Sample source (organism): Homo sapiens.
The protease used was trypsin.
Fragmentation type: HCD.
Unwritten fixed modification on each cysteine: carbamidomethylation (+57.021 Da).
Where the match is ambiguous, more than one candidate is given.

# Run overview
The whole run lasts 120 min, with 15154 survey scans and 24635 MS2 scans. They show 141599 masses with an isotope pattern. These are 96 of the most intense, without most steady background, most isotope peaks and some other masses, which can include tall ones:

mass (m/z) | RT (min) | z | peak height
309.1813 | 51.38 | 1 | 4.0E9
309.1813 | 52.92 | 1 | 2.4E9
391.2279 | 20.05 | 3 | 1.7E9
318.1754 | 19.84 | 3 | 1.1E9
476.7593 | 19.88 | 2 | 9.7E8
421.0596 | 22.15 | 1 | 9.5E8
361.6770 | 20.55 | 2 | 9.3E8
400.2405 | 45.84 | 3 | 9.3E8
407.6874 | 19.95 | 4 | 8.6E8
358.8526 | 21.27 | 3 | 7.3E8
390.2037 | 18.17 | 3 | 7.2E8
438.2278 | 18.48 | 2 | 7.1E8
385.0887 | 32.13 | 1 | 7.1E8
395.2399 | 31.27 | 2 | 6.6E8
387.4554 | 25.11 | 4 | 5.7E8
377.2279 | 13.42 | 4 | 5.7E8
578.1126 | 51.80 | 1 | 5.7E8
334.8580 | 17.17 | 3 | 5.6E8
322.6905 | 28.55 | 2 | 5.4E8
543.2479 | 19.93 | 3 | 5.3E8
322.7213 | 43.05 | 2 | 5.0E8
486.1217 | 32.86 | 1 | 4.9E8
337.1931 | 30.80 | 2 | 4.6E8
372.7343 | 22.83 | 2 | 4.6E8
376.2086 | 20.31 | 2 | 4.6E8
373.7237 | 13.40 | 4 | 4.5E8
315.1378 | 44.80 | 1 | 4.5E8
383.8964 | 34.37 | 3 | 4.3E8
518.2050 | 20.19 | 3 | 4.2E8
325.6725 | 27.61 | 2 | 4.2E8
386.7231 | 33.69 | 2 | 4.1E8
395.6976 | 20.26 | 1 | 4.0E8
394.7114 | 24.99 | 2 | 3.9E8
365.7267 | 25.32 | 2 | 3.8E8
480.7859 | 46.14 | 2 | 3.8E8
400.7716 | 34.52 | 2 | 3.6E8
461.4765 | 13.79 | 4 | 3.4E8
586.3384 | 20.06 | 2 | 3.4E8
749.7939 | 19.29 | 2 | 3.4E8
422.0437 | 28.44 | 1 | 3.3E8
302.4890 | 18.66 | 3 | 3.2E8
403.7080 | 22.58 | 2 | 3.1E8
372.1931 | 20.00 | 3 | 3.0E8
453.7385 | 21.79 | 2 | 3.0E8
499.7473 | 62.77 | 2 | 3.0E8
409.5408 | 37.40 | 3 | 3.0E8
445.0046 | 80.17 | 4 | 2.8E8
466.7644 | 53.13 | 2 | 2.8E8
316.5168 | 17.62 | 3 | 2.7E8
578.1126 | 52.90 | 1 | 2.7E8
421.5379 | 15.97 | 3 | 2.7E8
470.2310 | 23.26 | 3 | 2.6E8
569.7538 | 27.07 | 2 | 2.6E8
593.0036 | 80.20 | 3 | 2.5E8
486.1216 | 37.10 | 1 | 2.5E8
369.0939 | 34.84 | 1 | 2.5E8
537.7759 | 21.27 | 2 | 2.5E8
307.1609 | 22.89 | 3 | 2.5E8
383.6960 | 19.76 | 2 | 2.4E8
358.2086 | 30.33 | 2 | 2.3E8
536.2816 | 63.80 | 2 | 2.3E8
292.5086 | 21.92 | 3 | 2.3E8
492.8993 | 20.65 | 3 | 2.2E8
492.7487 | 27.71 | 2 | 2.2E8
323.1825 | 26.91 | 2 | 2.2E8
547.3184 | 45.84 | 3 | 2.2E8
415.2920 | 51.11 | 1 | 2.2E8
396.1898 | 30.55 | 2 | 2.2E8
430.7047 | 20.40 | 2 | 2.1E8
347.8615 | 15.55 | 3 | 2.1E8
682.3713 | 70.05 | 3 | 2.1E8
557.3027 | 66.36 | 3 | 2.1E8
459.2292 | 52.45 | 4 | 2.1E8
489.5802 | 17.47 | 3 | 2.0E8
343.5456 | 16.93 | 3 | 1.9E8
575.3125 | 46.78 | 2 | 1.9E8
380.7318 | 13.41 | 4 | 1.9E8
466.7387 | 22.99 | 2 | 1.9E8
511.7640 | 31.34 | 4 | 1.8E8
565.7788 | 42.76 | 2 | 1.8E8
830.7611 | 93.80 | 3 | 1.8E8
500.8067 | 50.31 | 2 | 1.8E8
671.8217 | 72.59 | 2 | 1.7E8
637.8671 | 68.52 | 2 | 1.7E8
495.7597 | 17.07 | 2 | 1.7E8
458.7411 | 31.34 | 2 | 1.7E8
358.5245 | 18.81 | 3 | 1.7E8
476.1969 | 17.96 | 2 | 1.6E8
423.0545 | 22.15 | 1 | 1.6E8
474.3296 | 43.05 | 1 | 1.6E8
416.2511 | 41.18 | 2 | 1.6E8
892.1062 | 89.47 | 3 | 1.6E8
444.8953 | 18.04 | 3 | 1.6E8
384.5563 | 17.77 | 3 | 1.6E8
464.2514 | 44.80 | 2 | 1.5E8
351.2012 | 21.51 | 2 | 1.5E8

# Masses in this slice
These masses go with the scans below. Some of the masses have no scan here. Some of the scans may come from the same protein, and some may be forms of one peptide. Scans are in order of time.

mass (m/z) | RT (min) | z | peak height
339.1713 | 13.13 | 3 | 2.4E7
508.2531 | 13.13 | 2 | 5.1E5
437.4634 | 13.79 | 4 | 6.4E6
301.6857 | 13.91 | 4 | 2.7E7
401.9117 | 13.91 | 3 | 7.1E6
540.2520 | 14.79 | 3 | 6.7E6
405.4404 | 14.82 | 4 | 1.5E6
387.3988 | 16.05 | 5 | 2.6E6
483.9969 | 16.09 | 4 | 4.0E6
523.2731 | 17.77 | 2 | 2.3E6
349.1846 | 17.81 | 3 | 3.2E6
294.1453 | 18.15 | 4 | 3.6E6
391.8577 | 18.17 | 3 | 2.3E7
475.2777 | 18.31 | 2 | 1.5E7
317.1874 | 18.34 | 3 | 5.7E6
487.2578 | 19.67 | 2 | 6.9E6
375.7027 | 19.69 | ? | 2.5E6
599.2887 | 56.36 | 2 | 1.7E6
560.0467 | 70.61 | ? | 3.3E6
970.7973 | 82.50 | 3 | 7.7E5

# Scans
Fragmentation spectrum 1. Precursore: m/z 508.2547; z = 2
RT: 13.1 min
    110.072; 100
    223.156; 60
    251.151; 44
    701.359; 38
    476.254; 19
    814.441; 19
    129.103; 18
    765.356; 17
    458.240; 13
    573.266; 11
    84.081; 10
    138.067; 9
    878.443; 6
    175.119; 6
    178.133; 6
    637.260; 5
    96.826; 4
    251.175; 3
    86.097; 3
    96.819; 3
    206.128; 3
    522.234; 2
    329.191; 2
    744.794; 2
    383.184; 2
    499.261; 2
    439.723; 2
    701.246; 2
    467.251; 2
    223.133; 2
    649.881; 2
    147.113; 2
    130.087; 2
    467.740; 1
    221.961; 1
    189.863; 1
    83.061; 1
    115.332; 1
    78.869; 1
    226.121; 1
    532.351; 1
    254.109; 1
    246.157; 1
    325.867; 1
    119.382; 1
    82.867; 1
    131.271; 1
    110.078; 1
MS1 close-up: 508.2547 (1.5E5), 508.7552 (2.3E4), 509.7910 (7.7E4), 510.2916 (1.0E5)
Peptide matches:
1) HLKDEM[Oxidation]AR: 99%
Protein: Desmin (DES, P17661)
Annotation: {"y1": 175.12, "y2": 246.16, "y4": 522.23, "y5": 637.26, "y6": 765.36, "y6^2+": 383.18, "y7": 878.44, "y7^2+": 439.72, "b2": 251.15, "y3-64": 329.19, "y4-64": 458.24, "y5-64": 573.27, "y6-64": 701.36, "y7-64": 814.44, "b4-18": 476.25, "a2": 223.16, "immonium K-17": 84.08, "immonium L/I": 86.10, "immonium H": 110.07}

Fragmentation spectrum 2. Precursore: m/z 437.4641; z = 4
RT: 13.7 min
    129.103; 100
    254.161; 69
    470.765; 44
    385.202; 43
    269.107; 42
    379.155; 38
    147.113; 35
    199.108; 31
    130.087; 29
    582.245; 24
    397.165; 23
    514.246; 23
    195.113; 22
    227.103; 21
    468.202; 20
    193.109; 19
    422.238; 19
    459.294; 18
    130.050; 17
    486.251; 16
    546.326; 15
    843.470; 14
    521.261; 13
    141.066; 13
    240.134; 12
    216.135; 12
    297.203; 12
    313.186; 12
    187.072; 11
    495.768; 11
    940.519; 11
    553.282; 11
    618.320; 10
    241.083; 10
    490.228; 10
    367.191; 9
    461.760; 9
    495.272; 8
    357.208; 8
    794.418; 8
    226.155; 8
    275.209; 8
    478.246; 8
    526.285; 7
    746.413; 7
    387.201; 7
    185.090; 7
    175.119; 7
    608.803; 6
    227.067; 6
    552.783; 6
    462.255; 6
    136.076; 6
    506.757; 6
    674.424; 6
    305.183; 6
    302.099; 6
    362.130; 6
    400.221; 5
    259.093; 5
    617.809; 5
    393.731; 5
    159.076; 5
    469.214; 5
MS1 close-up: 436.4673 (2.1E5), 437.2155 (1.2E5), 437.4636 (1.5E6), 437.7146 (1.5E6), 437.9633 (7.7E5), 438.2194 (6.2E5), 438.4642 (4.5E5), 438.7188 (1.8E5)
Peptide matches:
1) RPMEEDGEEKSPSKK: 99%
Protein: Isoform 4 of Interleukin enhancer-binding factor 3 (ILF3, Q12906-4) (or a close relative)
Annotation: {"y1": 147.11, "y2": 275.21, "y4": 459.29, "y5": 546.33, "y6": 674.42, "y9^2+": 495.27, "y10^2+": 552.78, "b2": 254.16, "b3": 385.20, "b4": 514.25, "y1-18": 129.10, "y1-17": 130.09, "b3-18": 367.19, "a3": 357.21, "a4": 486.25, "internal EDG": 302.10, "internal KSP": 313.19, "internal KSPS": 400.22}

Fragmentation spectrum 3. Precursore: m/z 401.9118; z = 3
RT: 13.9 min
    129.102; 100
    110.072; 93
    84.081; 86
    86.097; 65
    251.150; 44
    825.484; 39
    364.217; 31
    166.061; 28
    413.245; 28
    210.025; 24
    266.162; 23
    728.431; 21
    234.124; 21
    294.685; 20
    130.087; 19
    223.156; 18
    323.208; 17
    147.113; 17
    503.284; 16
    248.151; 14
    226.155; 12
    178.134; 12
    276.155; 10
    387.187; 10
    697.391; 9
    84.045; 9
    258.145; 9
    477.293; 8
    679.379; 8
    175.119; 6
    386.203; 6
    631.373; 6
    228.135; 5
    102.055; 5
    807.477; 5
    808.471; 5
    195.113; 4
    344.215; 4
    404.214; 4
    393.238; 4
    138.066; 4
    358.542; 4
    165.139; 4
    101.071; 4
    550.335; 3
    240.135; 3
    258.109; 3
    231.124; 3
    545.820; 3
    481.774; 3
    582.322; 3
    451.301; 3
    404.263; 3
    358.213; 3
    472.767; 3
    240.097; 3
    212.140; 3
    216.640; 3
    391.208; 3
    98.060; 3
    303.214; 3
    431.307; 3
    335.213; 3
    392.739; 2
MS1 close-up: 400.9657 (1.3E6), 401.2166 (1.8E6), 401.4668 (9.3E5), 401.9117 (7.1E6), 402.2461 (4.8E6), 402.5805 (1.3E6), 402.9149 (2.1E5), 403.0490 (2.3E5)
Peptide matches:
1) LHKPPKVQEK: 99%
Protein: Alpha-actinin-1 (ACTN1, P12814)
Annotation: {"y1": 147.11, "y2": 276.16, "y3": 404.21, "y4": 503.28, "y5": 631.37, "y6": 728.43, "y7": 825.48, "y7^2+": 413.25, "y8^2+": 477.29, "y9^2+": 545.82, "y9^3+": 364.22, "b2": 251.15, "y1-18": 129.10, "y1-17": 130.09, "y2-18": 258.15, "y3-18": 386.20, "y3-17": 387.19, "y7-18": 807.48, "a2": 223.16, "internal PP": 195.11, "internal KP": 226.16, "internal VQ": 228.14, "internal QE-18": 240.10, "internal QE": 258.11, "internal HK": 266.16, "internal KPP": 323.21, "internal KPPK": 451.30, "internal PPKVQ": 550.34, "internal PKVQE": 582.32, "internal PPKVQE": 679.38, "immonium E-18": 84.05, "immonium K-17": 84.08, "immonium L/I": 86.10, "immonium Q": 101.07, "immonium E": 102.06, "immonium H": 110.07}

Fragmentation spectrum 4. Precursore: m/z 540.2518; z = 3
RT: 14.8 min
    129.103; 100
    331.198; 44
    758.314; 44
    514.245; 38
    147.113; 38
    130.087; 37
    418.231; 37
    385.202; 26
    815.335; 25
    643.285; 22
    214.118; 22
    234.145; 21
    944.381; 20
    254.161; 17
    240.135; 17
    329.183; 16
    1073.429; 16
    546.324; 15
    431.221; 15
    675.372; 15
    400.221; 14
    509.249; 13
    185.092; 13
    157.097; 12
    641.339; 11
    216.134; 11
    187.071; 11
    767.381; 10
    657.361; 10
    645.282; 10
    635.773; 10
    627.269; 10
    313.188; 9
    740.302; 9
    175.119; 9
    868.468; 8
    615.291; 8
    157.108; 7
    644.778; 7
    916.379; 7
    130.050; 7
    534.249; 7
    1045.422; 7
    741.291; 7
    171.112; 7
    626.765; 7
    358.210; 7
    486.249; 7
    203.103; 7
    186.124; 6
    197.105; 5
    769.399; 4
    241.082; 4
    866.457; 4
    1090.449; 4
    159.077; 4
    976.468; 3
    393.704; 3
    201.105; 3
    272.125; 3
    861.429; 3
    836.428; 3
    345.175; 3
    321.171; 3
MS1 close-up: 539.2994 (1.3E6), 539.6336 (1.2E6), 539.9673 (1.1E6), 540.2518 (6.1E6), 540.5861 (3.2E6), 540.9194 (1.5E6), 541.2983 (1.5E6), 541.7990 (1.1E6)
Compared with scan 2, the neutral mass is about 128.09 Da lighter. Recurring here: scan 2's b2, b3, b4 and y1. Moved by the same mass, divided by the ion's charge: scan 2's y4 to 331.20 (y3 here), y5 to 418.23 (y4 here), y6 to 546.32 (y5 here), y9^2+ to 431.22 (y8^2+ here).
Peptide matches:
1) RPMEEDGEEKSPSK: 99%
Protein: Isoform 4 of Interleukin enhancer-binding factor 3 (ILF3, Q12906-4) (or a close relative)
Annotation: {"y1": 147.11, "y2": 234.15, "y3": 331.20, "y4": 418.23, "y5": 546.32, "y6": 675.37, "y8": 861.43, "y8^2+": 431.22, "y9": 976.47, "b2": 254.16, "b3": 385.20, "b4": 514.25, "b5": 643.29, "b6": 758.31, "b7": 815.34, "b8": 944.38, "b9": 1073.43, "b11^2+": 644.78, "y1-18": 129.10, "y1-17": 130.09, "y2-18": 216.13, "y3-18": 313.19, "y3-18^2+": 157.10, "y4-18": 400.22, "y4-17^2+": 201.11, "y6-18": 657.36, "y6-18^2+": 329.18, "y7-18^2+": 393.70, "b6-18": 740.30, "b6-17": 741.29, "b11-18^2+": 635.77, "a4": 486.25, "a5": 615.29, "a8": 916.38, "a9": 1045.42, "precursor-18^3+": 534.25, "internal GE-28": 159.08, "internal SP": 185.09, "internal GE": 187.07, "internal SPS": 272.13, "internal EKS": 345.18, "b11^2+ 13C": 645.28}

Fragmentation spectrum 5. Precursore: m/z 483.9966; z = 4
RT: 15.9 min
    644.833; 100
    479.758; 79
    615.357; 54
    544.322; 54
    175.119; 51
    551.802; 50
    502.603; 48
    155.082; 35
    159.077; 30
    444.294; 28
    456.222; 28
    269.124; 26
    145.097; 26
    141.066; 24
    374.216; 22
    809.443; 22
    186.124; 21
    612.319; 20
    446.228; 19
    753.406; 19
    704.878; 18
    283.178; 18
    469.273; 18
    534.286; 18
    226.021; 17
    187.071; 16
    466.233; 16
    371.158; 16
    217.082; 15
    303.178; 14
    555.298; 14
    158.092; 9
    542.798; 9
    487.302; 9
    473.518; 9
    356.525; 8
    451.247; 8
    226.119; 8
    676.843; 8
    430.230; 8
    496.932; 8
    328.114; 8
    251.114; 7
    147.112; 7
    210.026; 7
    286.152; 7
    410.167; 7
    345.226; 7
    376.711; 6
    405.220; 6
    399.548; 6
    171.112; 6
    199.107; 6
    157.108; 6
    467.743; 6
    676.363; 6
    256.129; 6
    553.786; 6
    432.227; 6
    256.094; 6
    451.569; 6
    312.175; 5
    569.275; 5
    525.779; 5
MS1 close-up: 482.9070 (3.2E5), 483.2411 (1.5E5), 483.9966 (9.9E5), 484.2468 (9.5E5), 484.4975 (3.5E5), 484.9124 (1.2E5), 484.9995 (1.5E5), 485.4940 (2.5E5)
Peptide matches:
1) GPTGDPGKNGDKGHAGLAGAR: 99%
Protein: Collagen alpha-2(I) chain (COL1A2, P08123)
Annotation: {"y1": 175.12, "y3": 303.18, "y4": 374.22, "y5": 487.30, "y6": 544.32, "y7": 615.36, "y8^2+": 376.71, "y9": 809.44, "y9^2+": 405.22, "y10^2+": 469.27, "y12^2+": 555.30, "y13^2+": 612.32, "y14^2+": 676.36, "y14^3+": 451.25, "y15^2+": 704.88, "y16^2+": 753.41, "y16^3+": 502.60, "b2": 155.08, "b3": 256.13, "y1-18": 157.11, "y1-17": 158.09, "y3-17": 286.15, "b5-18": 410.17, "internal PGK": 283.18, "internal PTGD": 371.16}

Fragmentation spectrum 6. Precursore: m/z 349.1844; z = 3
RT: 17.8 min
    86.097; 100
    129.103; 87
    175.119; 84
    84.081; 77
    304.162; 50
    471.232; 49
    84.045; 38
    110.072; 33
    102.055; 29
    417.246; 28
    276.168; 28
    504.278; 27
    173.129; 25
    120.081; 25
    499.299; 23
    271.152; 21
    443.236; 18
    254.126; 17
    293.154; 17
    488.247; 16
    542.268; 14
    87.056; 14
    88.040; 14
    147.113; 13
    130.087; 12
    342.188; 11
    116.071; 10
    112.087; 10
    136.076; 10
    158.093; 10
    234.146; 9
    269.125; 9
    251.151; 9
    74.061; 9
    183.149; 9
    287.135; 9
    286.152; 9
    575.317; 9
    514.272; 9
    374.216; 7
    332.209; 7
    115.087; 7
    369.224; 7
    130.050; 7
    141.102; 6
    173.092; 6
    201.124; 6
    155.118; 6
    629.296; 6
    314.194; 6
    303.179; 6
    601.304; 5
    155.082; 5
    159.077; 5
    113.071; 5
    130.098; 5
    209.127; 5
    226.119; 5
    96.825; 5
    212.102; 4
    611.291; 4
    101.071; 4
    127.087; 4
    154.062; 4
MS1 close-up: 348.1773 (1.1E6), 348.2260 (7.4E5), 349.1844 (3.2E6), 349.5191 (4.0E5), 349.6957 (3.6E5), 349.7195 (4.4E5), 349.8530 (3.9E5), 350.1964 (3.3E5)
Peptide matches:
1) NRAEASLER: 99%
Protein: SUMO-activating enzyme subunit 1 (SAE1, Q9UBE0)
Annotation: {"y1": 175.12, "y2": 304.16, "y3": 417.25, "y3^2+": 209.13, "y4": 504.28, "y5": 575.32, "b2": 271.15, "b3": 342.19, "b4": 471.23, "b5": 542.27, "b6": 629.30, "y1-17": 158.09, "y2-18": 286.15, "y2-17": 287.14, "b2-17": 254.13, "b6-18": 611.29, "a1": 87.06, "a3": 314.19, "a4": 443.24, "a5": 514.27, "a6": 601.30, "internal AS": 159.08, "internal SL-28": 173.13, "internal SL": 201.12, "immonium E-18": 84.05, "immonium L/I": 86.10, "immonium E": 102.06, "immonium R-17": 112.09}

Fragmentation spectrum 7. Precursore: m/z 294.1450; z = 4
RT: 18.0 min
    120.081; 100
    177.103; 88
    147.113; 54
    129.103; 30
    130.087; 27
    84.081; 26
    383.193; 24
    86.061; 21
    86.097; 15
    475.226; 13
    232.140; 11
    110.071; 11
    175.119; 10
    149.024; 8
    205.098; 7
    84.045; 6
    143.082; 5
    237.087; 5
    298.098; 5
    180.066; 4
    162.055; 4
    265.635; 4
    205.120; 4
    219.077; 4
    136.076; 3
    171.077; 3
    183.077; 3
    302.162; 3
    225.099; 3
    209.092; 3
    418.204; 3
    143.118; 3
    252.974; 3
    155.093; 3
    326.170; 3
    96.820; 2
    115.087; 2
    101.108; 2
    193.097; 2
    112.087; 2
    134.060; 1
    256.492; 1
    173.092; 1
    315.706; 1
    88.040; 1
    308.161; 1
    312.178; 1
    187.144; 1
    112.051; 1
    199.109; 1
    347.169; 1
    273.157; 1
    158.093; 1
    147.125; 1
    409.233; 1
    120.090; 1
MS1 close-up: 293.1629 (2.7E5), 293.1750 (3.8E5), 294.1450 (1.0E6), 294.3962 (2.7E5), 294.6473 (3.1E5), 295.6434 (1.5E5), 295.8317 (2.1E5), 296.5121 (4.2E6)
Peptide matches:
1) HCLPEGAPHR: 90%
Protein: Nidogen-2 (NID2, Q14112)
Annotation: {"y1": 175.12, "y2": 312.18, "y3": 409.23, "y3^2+": 205.12, "b2": 298.10, "y1-17": 158.09, "immonium E-18": 84.05, "immonium L/I": 86.10, "immonium H": 110.07, "immonium R-17": 112.09}

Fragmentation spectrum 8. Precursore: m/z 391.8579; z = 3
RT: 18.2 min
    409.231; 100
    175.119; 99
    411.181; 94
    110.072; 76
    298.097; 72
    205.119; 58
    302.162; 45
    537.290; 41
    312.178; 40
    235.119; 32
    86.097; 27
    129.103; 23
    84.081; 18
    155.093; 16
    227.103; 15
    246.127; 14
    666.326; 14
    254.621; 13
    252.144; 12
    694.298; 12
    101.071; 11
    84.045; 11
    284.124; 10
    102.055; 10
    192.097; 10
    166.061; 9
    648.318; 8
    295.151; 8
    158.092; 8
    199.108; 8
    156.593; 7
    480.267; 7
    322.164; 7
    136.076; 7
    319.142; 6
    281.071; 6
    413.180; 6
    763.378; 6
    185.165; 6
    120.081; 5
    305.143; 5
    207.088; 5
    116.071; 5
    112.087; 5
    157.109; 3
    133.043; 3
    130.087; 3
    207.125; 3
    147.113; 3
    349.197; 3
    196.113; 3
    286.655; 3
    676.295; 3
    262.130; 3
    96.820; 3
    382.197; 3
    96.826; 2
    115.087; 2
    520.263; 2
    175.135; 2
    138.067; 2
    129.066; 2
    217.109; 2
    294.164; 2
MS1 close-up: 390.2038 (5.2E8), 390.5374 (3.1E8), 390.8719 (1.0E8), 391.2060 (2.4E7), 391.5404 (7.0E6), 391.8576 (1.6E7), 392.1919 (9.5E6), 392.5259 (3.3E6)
Same neutral mass as scan 7, in a different charge state and at about the same time. The peaks in common include that scan's b2, y1, y2, y3 and y3^2+.
Peptide matches:
1) HCLPEGAPHR: 99%
Protein: Nidogen-2 (NID2, Q14112)
Annotation: {"y1": 175.12, "y2": 312.18, "y2^2+": 156.59, "y3": 409.23, "y3^2+": 205.12, "y4": 480.27, "y5": 537.29, "y6": 666.33, "y7": 763.38, "y7^2+": 382.20, "b2": 298.10, "b3": 411.18, "b4^2+": 254.62, "b5^2+": 319.14, "b6": 694.30, "y1-18": 157.11, "y1-17": 158.09, "y2-17": 295.15, "y5-17": 520.26, "y6-18": 648.32, "internal GA-28": 101.07, "internal GA": 129.07, "internal PE-28": 199.11, "internal PH-28": 207.13, "internal PE": 227.10, "internal PH": 235.12, "internal PEG": 284.12, "immonium E-18": 84.05, "immonium L/I": 86.10, "immonium E": 102.06, "immonium H": 110.07, "immonium R-17": 112.09, "immonium C(cam)": 133.04}

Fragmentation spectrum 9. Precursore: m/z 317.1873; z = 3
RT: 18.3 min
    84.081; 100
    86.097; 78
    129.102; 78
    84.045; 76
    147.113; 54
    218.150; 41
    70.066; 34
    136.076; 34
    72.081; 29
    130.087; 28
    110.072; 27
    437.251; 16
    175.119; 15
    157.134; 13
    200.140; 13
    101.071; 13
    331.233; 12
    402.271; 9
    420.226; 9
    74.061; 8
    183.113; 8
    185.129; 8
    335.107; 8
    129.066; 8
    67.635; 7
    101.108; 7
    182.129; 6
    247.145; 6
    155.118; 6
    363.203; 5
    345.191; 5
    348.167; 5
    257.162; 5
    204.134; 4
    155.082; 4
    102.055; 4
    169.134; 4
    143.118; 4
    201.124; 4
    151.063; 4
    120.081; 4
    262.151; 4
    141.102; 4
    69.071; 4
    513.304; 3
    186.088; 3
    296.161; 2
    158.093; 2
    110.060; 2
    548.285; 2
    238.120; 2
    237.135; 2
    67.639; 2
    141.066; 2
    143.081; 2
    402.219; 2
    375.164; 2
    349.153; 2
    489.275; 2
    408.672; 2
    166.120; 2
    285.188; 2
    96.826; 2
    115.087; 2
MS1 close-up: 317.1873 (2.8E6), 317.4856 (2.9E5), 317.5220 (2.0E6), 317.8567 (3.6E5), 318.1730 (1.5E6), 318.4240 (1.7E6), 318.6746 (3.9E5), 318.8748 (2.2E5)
Peptide matches:
1) KAYGQALAK: 99%
Protein: Transketolase (TKT, P29401)
Annotation: {"y1": 147.11, "y1^2+": 74.06, "y2": 218.15, "y3": 331.23, "y3^2+": 166.12, "y4": 402.27, "b2": 200.14, "b3": 363.20, "b4": 420.23, "b5": 548.29, "b8^2+": 402.22, "y1-18": 129.10, "y1-17": 130.09, "y2-17": 201.12, "y5-17": 513.30, "b2-18": 182.13, "b2-17": 183.11, "b3-18": 345.19, "a1": 101.11, "internal YGQ": 349.15, "immonium Q-17": 84.05, "immonium K-17": 84.08, "immonium L/I": 86.10, "immonium Q": 101.07, "immonium Y": 136.08}

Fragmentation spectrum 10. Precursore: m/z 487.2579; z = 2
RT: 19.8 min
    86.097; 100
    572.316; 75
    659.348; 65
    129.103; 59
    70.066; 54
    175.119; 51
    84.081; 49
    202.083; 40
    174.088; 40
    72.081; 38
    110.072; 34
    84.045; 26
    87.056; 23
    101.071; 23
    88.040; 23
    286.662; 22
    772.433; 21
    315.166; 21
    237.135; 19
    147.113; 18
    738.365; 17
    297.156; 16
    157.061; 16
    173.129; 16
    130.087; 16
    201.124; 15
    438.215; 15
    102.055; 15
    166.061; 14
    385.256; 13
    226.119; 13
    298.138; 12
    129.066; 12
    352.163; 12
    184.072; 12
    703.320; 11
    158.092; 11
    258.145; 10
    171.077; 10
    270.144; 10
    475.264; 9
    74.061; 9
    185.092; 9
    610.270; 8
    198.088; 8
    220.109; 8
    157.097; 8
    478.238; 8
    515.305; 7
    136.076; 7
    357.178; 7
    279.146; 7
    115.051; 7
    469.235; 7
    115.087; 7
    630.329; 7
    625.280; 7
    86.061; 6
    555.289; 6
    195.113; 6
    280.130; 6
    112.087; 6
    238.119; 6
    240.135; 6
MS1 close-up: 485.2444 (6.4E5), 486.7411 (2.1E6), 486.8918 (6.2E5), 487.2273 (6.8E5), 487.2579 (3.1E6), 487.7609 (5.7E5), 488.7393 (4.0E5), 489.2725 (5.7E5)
Peptide matches:
1) NSLSPATQR: 99%
Protein: Leiomodin-1 (LMOD1, P29536)
Annotation: {"y1": 175.12, "y4": 475.26, "y5": 572.32, "y5^2+": 286.66, "y6": 659.35, "y7": 772.43, "b2": 202.08, "b3": 315.17, "y1-17": 158.09, "y5-17": 555.29, "b2-18": 184.07, "b3-18": 297.16, "b3-17": 298.14, "a1": 87.06, "a2": 174.09, "internal SP-28": 157.10, "internal SL-28": 173.13, "internal SP": 185.09, "internal SL": 201.12, "internal PAT": 270.14, "internal SPAT": 357.18, "immonium P": 70.07, "immonium T": 74.06, "immonium Q-17": 84.05, "immonium L/I": 86.10, "immonium Q": 101.07, "immonium R-17": 112.09}

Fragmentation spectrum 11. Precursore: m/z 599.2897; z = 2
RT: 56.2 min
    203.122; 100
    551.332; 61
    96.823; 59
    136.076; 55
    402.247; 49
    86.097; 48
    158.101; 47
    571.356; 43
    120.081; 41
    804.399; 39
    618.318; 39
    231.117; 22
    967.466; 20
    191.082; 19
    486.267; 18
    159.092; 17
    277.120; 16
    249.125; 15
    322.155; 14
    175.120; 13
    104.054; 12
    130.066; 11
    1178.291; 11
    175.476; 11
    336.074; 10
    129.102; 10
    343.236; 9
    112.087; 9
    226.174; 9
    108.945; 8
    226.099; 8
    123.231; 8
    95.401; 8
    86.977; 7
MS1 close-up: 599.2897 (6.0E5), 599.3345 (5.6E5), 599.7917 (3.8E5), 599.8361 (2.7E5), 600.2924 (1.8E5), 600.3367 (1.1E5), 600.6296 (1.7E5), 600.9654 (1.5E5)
Peptide matches:
1) MVYWTDVAGR: 99%
Protein: Nidogen-2 (NID2, Q14112)
Annotation: {"y1": 175.12, "y4": 402.25, "y6": 618.32, "y7": 804.40, "y8": 967.47, "b2": 231.12, "a2": 203.12, "immonium M": 104.05, "immonium R-17": 112.09, "immonium Y": 136.08, "immonium W": 159.09}

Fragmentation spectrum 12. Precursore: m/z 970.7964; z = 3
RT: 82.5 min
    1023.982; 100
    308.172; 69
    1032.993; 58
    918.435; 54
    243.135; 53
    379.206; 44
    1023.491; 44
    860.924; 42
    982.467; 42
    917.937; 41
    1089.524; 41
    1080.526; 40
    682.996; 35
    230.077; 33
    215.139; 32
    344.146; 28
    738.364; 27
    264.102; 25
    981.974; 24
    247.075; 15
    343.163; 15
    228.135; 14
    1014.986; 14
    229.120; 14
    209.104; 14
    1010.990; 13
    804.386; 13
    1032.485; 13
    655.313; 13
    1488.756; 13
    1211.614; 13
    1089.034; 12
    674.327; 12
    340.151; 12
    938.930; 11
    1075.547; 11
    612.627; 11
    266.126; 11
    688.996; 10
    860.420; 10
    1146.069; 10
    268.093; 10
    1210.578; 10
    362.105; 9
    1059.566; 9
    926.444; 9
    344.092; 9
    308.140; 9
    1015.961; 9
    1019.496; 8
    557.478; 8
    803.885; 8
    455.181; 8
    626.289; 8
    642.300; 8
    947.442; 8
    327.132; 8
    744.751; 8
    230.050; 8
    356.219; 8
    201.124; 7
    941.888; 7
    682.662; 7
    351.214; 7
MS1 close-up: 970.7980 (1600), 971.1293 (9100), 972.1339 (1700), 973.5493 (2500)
Peptide matches:
1) VAHAKEENLSMHQMLDQTLLELN[Deamidated]NM: 60%
2) VAHAKEENLSMHQMLDQTLLELNNM as its M+1 isotope: 15%
3) VAHAKEENLSMHQMLDQ[Deamidated]TLLELNNM: 15%
Protein: Isoform 3 of Tropomyosin alpha-1 chain (TPM1, P09493-3) (or a close relative)
Annotation under the best match: {"y2": 264.10, "b3": 308.17, "b4": 379.21, "b11": 1210.58, "b12^2+": 674.33, "b13^2+": 738.36, "b14^2+": 803.89, "b15^2+": 860.42, "b16^2+": 917.94, "b17^2+": 981.97, "b18^2+": 1032.49, "b19^2+": 1089.03, "y2-17": 247.08, "y3-17": 362.11, "b18-18^2+": 1023.49, "b18-17^2+": 1023.98, "b19-17^2+": 1080.53, "a4": 351.21, "internal LN[Deamidated]N": 343.16, "internal LLE": 356.22, "b14^2+ 13C": 804.39, "b16^2+ 13C": 918.44, "b17^2+ 13C": 982.47}

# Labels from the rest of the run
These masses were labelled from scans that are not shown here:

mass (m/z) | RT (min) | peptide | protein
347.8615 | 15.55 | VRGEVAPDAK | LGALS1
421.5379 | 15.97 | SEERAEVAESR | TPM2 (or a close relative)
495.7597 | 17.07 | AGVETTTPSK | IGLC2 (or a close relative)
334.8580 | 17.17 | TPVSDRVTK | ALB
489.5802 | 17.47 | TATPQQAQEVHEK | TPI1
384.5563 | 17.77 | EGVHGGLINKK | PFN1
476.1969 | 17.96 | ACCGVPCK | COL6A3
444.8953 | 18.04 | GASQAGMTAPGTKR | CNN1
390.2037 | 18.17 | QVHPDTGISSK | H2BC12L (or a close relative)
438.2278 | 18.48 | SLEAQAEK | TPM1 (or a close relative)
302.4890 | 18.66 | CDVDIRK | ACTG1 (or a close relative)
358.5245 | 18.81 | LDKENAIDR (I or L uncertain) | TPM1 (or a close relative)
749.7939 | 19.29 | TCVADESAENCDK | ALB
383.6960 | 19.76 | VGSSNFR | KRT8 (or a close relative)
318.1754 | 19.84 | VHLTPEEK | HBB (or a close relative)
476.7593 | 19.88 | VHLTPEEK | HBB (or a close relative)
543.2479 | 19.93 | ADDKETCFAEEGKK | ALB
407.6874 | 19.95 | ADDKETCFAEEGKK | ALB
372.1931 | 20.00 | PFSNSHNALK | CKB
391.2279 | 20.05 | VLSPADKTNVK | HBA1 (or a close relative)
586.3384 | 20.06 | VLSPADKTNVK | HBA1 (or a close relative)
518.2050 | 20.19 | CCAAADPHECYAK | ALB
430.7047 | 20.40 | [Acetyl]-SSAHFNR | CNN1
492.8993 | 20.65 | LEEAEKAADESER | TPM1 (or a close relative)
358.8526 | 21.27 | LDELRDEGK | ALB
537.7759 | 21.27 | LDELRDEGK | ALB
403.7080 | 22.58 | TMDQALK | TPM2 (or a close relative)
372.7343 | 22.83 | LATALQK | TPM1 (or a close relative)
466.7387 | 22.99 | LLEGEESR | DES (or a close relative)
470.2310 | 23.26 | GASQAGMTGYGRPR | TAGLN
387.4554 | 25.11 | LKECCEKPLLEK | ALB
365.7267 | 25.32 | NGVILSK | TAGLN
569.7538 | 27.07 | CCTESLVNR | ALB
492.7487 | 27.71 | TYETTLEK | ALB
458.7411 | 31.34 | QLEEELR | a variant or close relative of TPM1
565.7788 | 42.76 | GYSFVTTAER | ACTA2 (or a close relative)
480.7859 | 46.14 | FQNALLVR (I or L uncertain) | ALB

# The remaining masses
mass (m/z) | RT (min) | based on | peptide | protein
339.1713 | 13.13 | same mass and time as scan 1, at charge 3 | HLKDEM[Oxidation]AR | DES
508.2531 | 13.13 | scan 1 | HLKDEM[Oxidation]AR | DES
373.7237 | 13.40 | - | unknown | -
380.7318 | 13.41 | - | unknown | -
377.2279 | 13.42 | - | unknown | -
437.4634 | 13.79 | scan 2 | RPMEEDGEEKSPSKK | ILF3 (or a close relative)
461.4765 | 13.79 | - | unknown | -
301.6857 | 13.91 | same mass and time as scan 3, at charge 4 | LHKPPKVQEK | ACTN1
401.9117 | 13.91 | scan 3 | LHKPPKVQEK | ACTN1
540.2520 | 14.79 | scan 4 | RPMEEDGEEKSPSK | ILF3 (or a close relative)
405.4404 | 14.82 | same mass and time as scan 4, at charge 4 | RPMEEDGEEKSPSK | ILF3 (or a close relative)
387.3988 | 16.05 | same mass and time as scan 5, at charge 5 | GPTGDPGKNGDKGHAGLAGAR | COL1A2
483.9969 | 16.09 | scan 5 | GPTGDPGKNGDKGHAGLAGAR | COL1A2
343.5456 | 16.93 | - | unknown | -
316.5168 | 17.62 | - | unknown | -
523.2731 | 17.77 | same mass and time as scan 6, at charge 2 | NRAEASLER | SAE1
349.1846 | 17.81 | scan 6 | NRAEASLER | SAE1
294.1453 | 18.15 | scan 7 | HCLPEGAPHR | NID2
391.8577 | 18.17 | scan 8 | HCLPEGAPHR | NID2
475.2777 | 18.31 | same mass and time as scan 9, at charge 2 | KAYGQALAK | TKT
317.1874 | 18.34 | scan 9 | KAYGQALAK | TKT
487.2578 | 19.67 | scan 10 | NSLSPATQR | LMOD1
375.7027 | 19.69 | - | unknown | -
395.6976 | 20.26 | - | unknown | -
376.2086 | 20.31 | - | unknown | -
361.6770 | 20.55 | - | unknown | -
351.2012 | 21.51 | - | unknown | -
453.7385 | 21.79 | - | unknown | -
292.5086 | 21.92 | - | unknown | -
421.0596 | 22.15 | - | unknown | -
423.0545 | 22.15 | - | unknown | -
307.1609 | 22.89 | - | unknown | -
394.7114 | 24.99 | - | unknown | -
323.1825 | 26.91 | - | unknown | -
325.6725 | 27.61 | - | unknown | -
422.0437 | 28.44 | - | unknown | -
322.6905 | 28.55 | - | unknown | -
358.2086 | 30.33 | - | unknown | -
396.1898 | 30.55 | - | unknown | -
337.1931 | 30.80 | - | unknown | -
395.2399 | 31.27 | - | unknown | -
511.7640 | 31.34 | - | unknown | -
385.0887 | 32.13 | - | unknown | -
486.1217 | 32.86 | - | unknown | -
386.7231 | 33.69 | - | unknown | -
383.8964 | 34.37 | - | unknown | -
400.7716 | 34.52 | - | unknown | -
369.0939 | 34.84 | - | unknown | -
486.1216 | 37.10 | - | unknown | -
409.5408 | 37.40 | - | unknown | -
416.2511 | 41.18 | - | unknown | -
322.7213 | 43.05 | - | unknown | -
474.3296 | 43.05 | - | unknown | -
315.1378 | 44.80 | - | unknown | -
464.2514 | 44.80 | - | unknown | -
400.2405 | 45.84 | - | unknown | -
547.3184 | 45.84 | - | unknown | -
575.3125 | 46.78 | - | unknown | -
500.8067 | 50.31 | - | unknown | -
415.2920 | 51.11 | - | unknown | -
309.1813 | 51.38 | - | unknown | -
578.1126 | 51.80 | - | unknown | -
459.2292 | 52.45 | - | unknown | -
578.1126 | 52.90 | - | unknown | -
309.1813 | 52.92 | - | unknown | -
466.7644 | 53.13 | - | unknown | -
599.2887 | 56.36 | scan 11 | MVYWTDVAGR | NID2
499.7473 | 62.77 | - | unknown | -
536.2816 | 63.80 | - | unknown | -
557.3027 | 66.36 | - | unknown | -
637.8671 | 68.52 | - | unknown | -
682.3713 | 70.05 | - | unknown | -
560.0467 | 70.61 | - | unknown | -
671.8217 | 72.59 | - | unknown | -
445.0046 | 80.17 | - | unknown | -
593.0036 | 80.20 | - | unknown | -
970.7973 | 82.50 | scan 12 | VAHAKEENLSMHQMLDQTLLELN[Deamidated]NM (modification uncertain) | TPM1 (or a close relative)
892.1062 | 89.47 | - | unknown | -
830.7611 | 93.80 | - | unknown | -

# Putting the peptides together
- Scans 2 and 4: 2 peptides of Isoform 4 of Interleukin enhancer-binding factor 3 (ILF3, Q12906-4). These scans cover residues 372-386 of its 698 residues. Each could also come from a close relative.
- Scans 7, 8 and 11: 2 peptides of Nidogen-2 (NID2, Q14112). These scans cover residues 522-531 and 1155-1164 of its 1375 residues.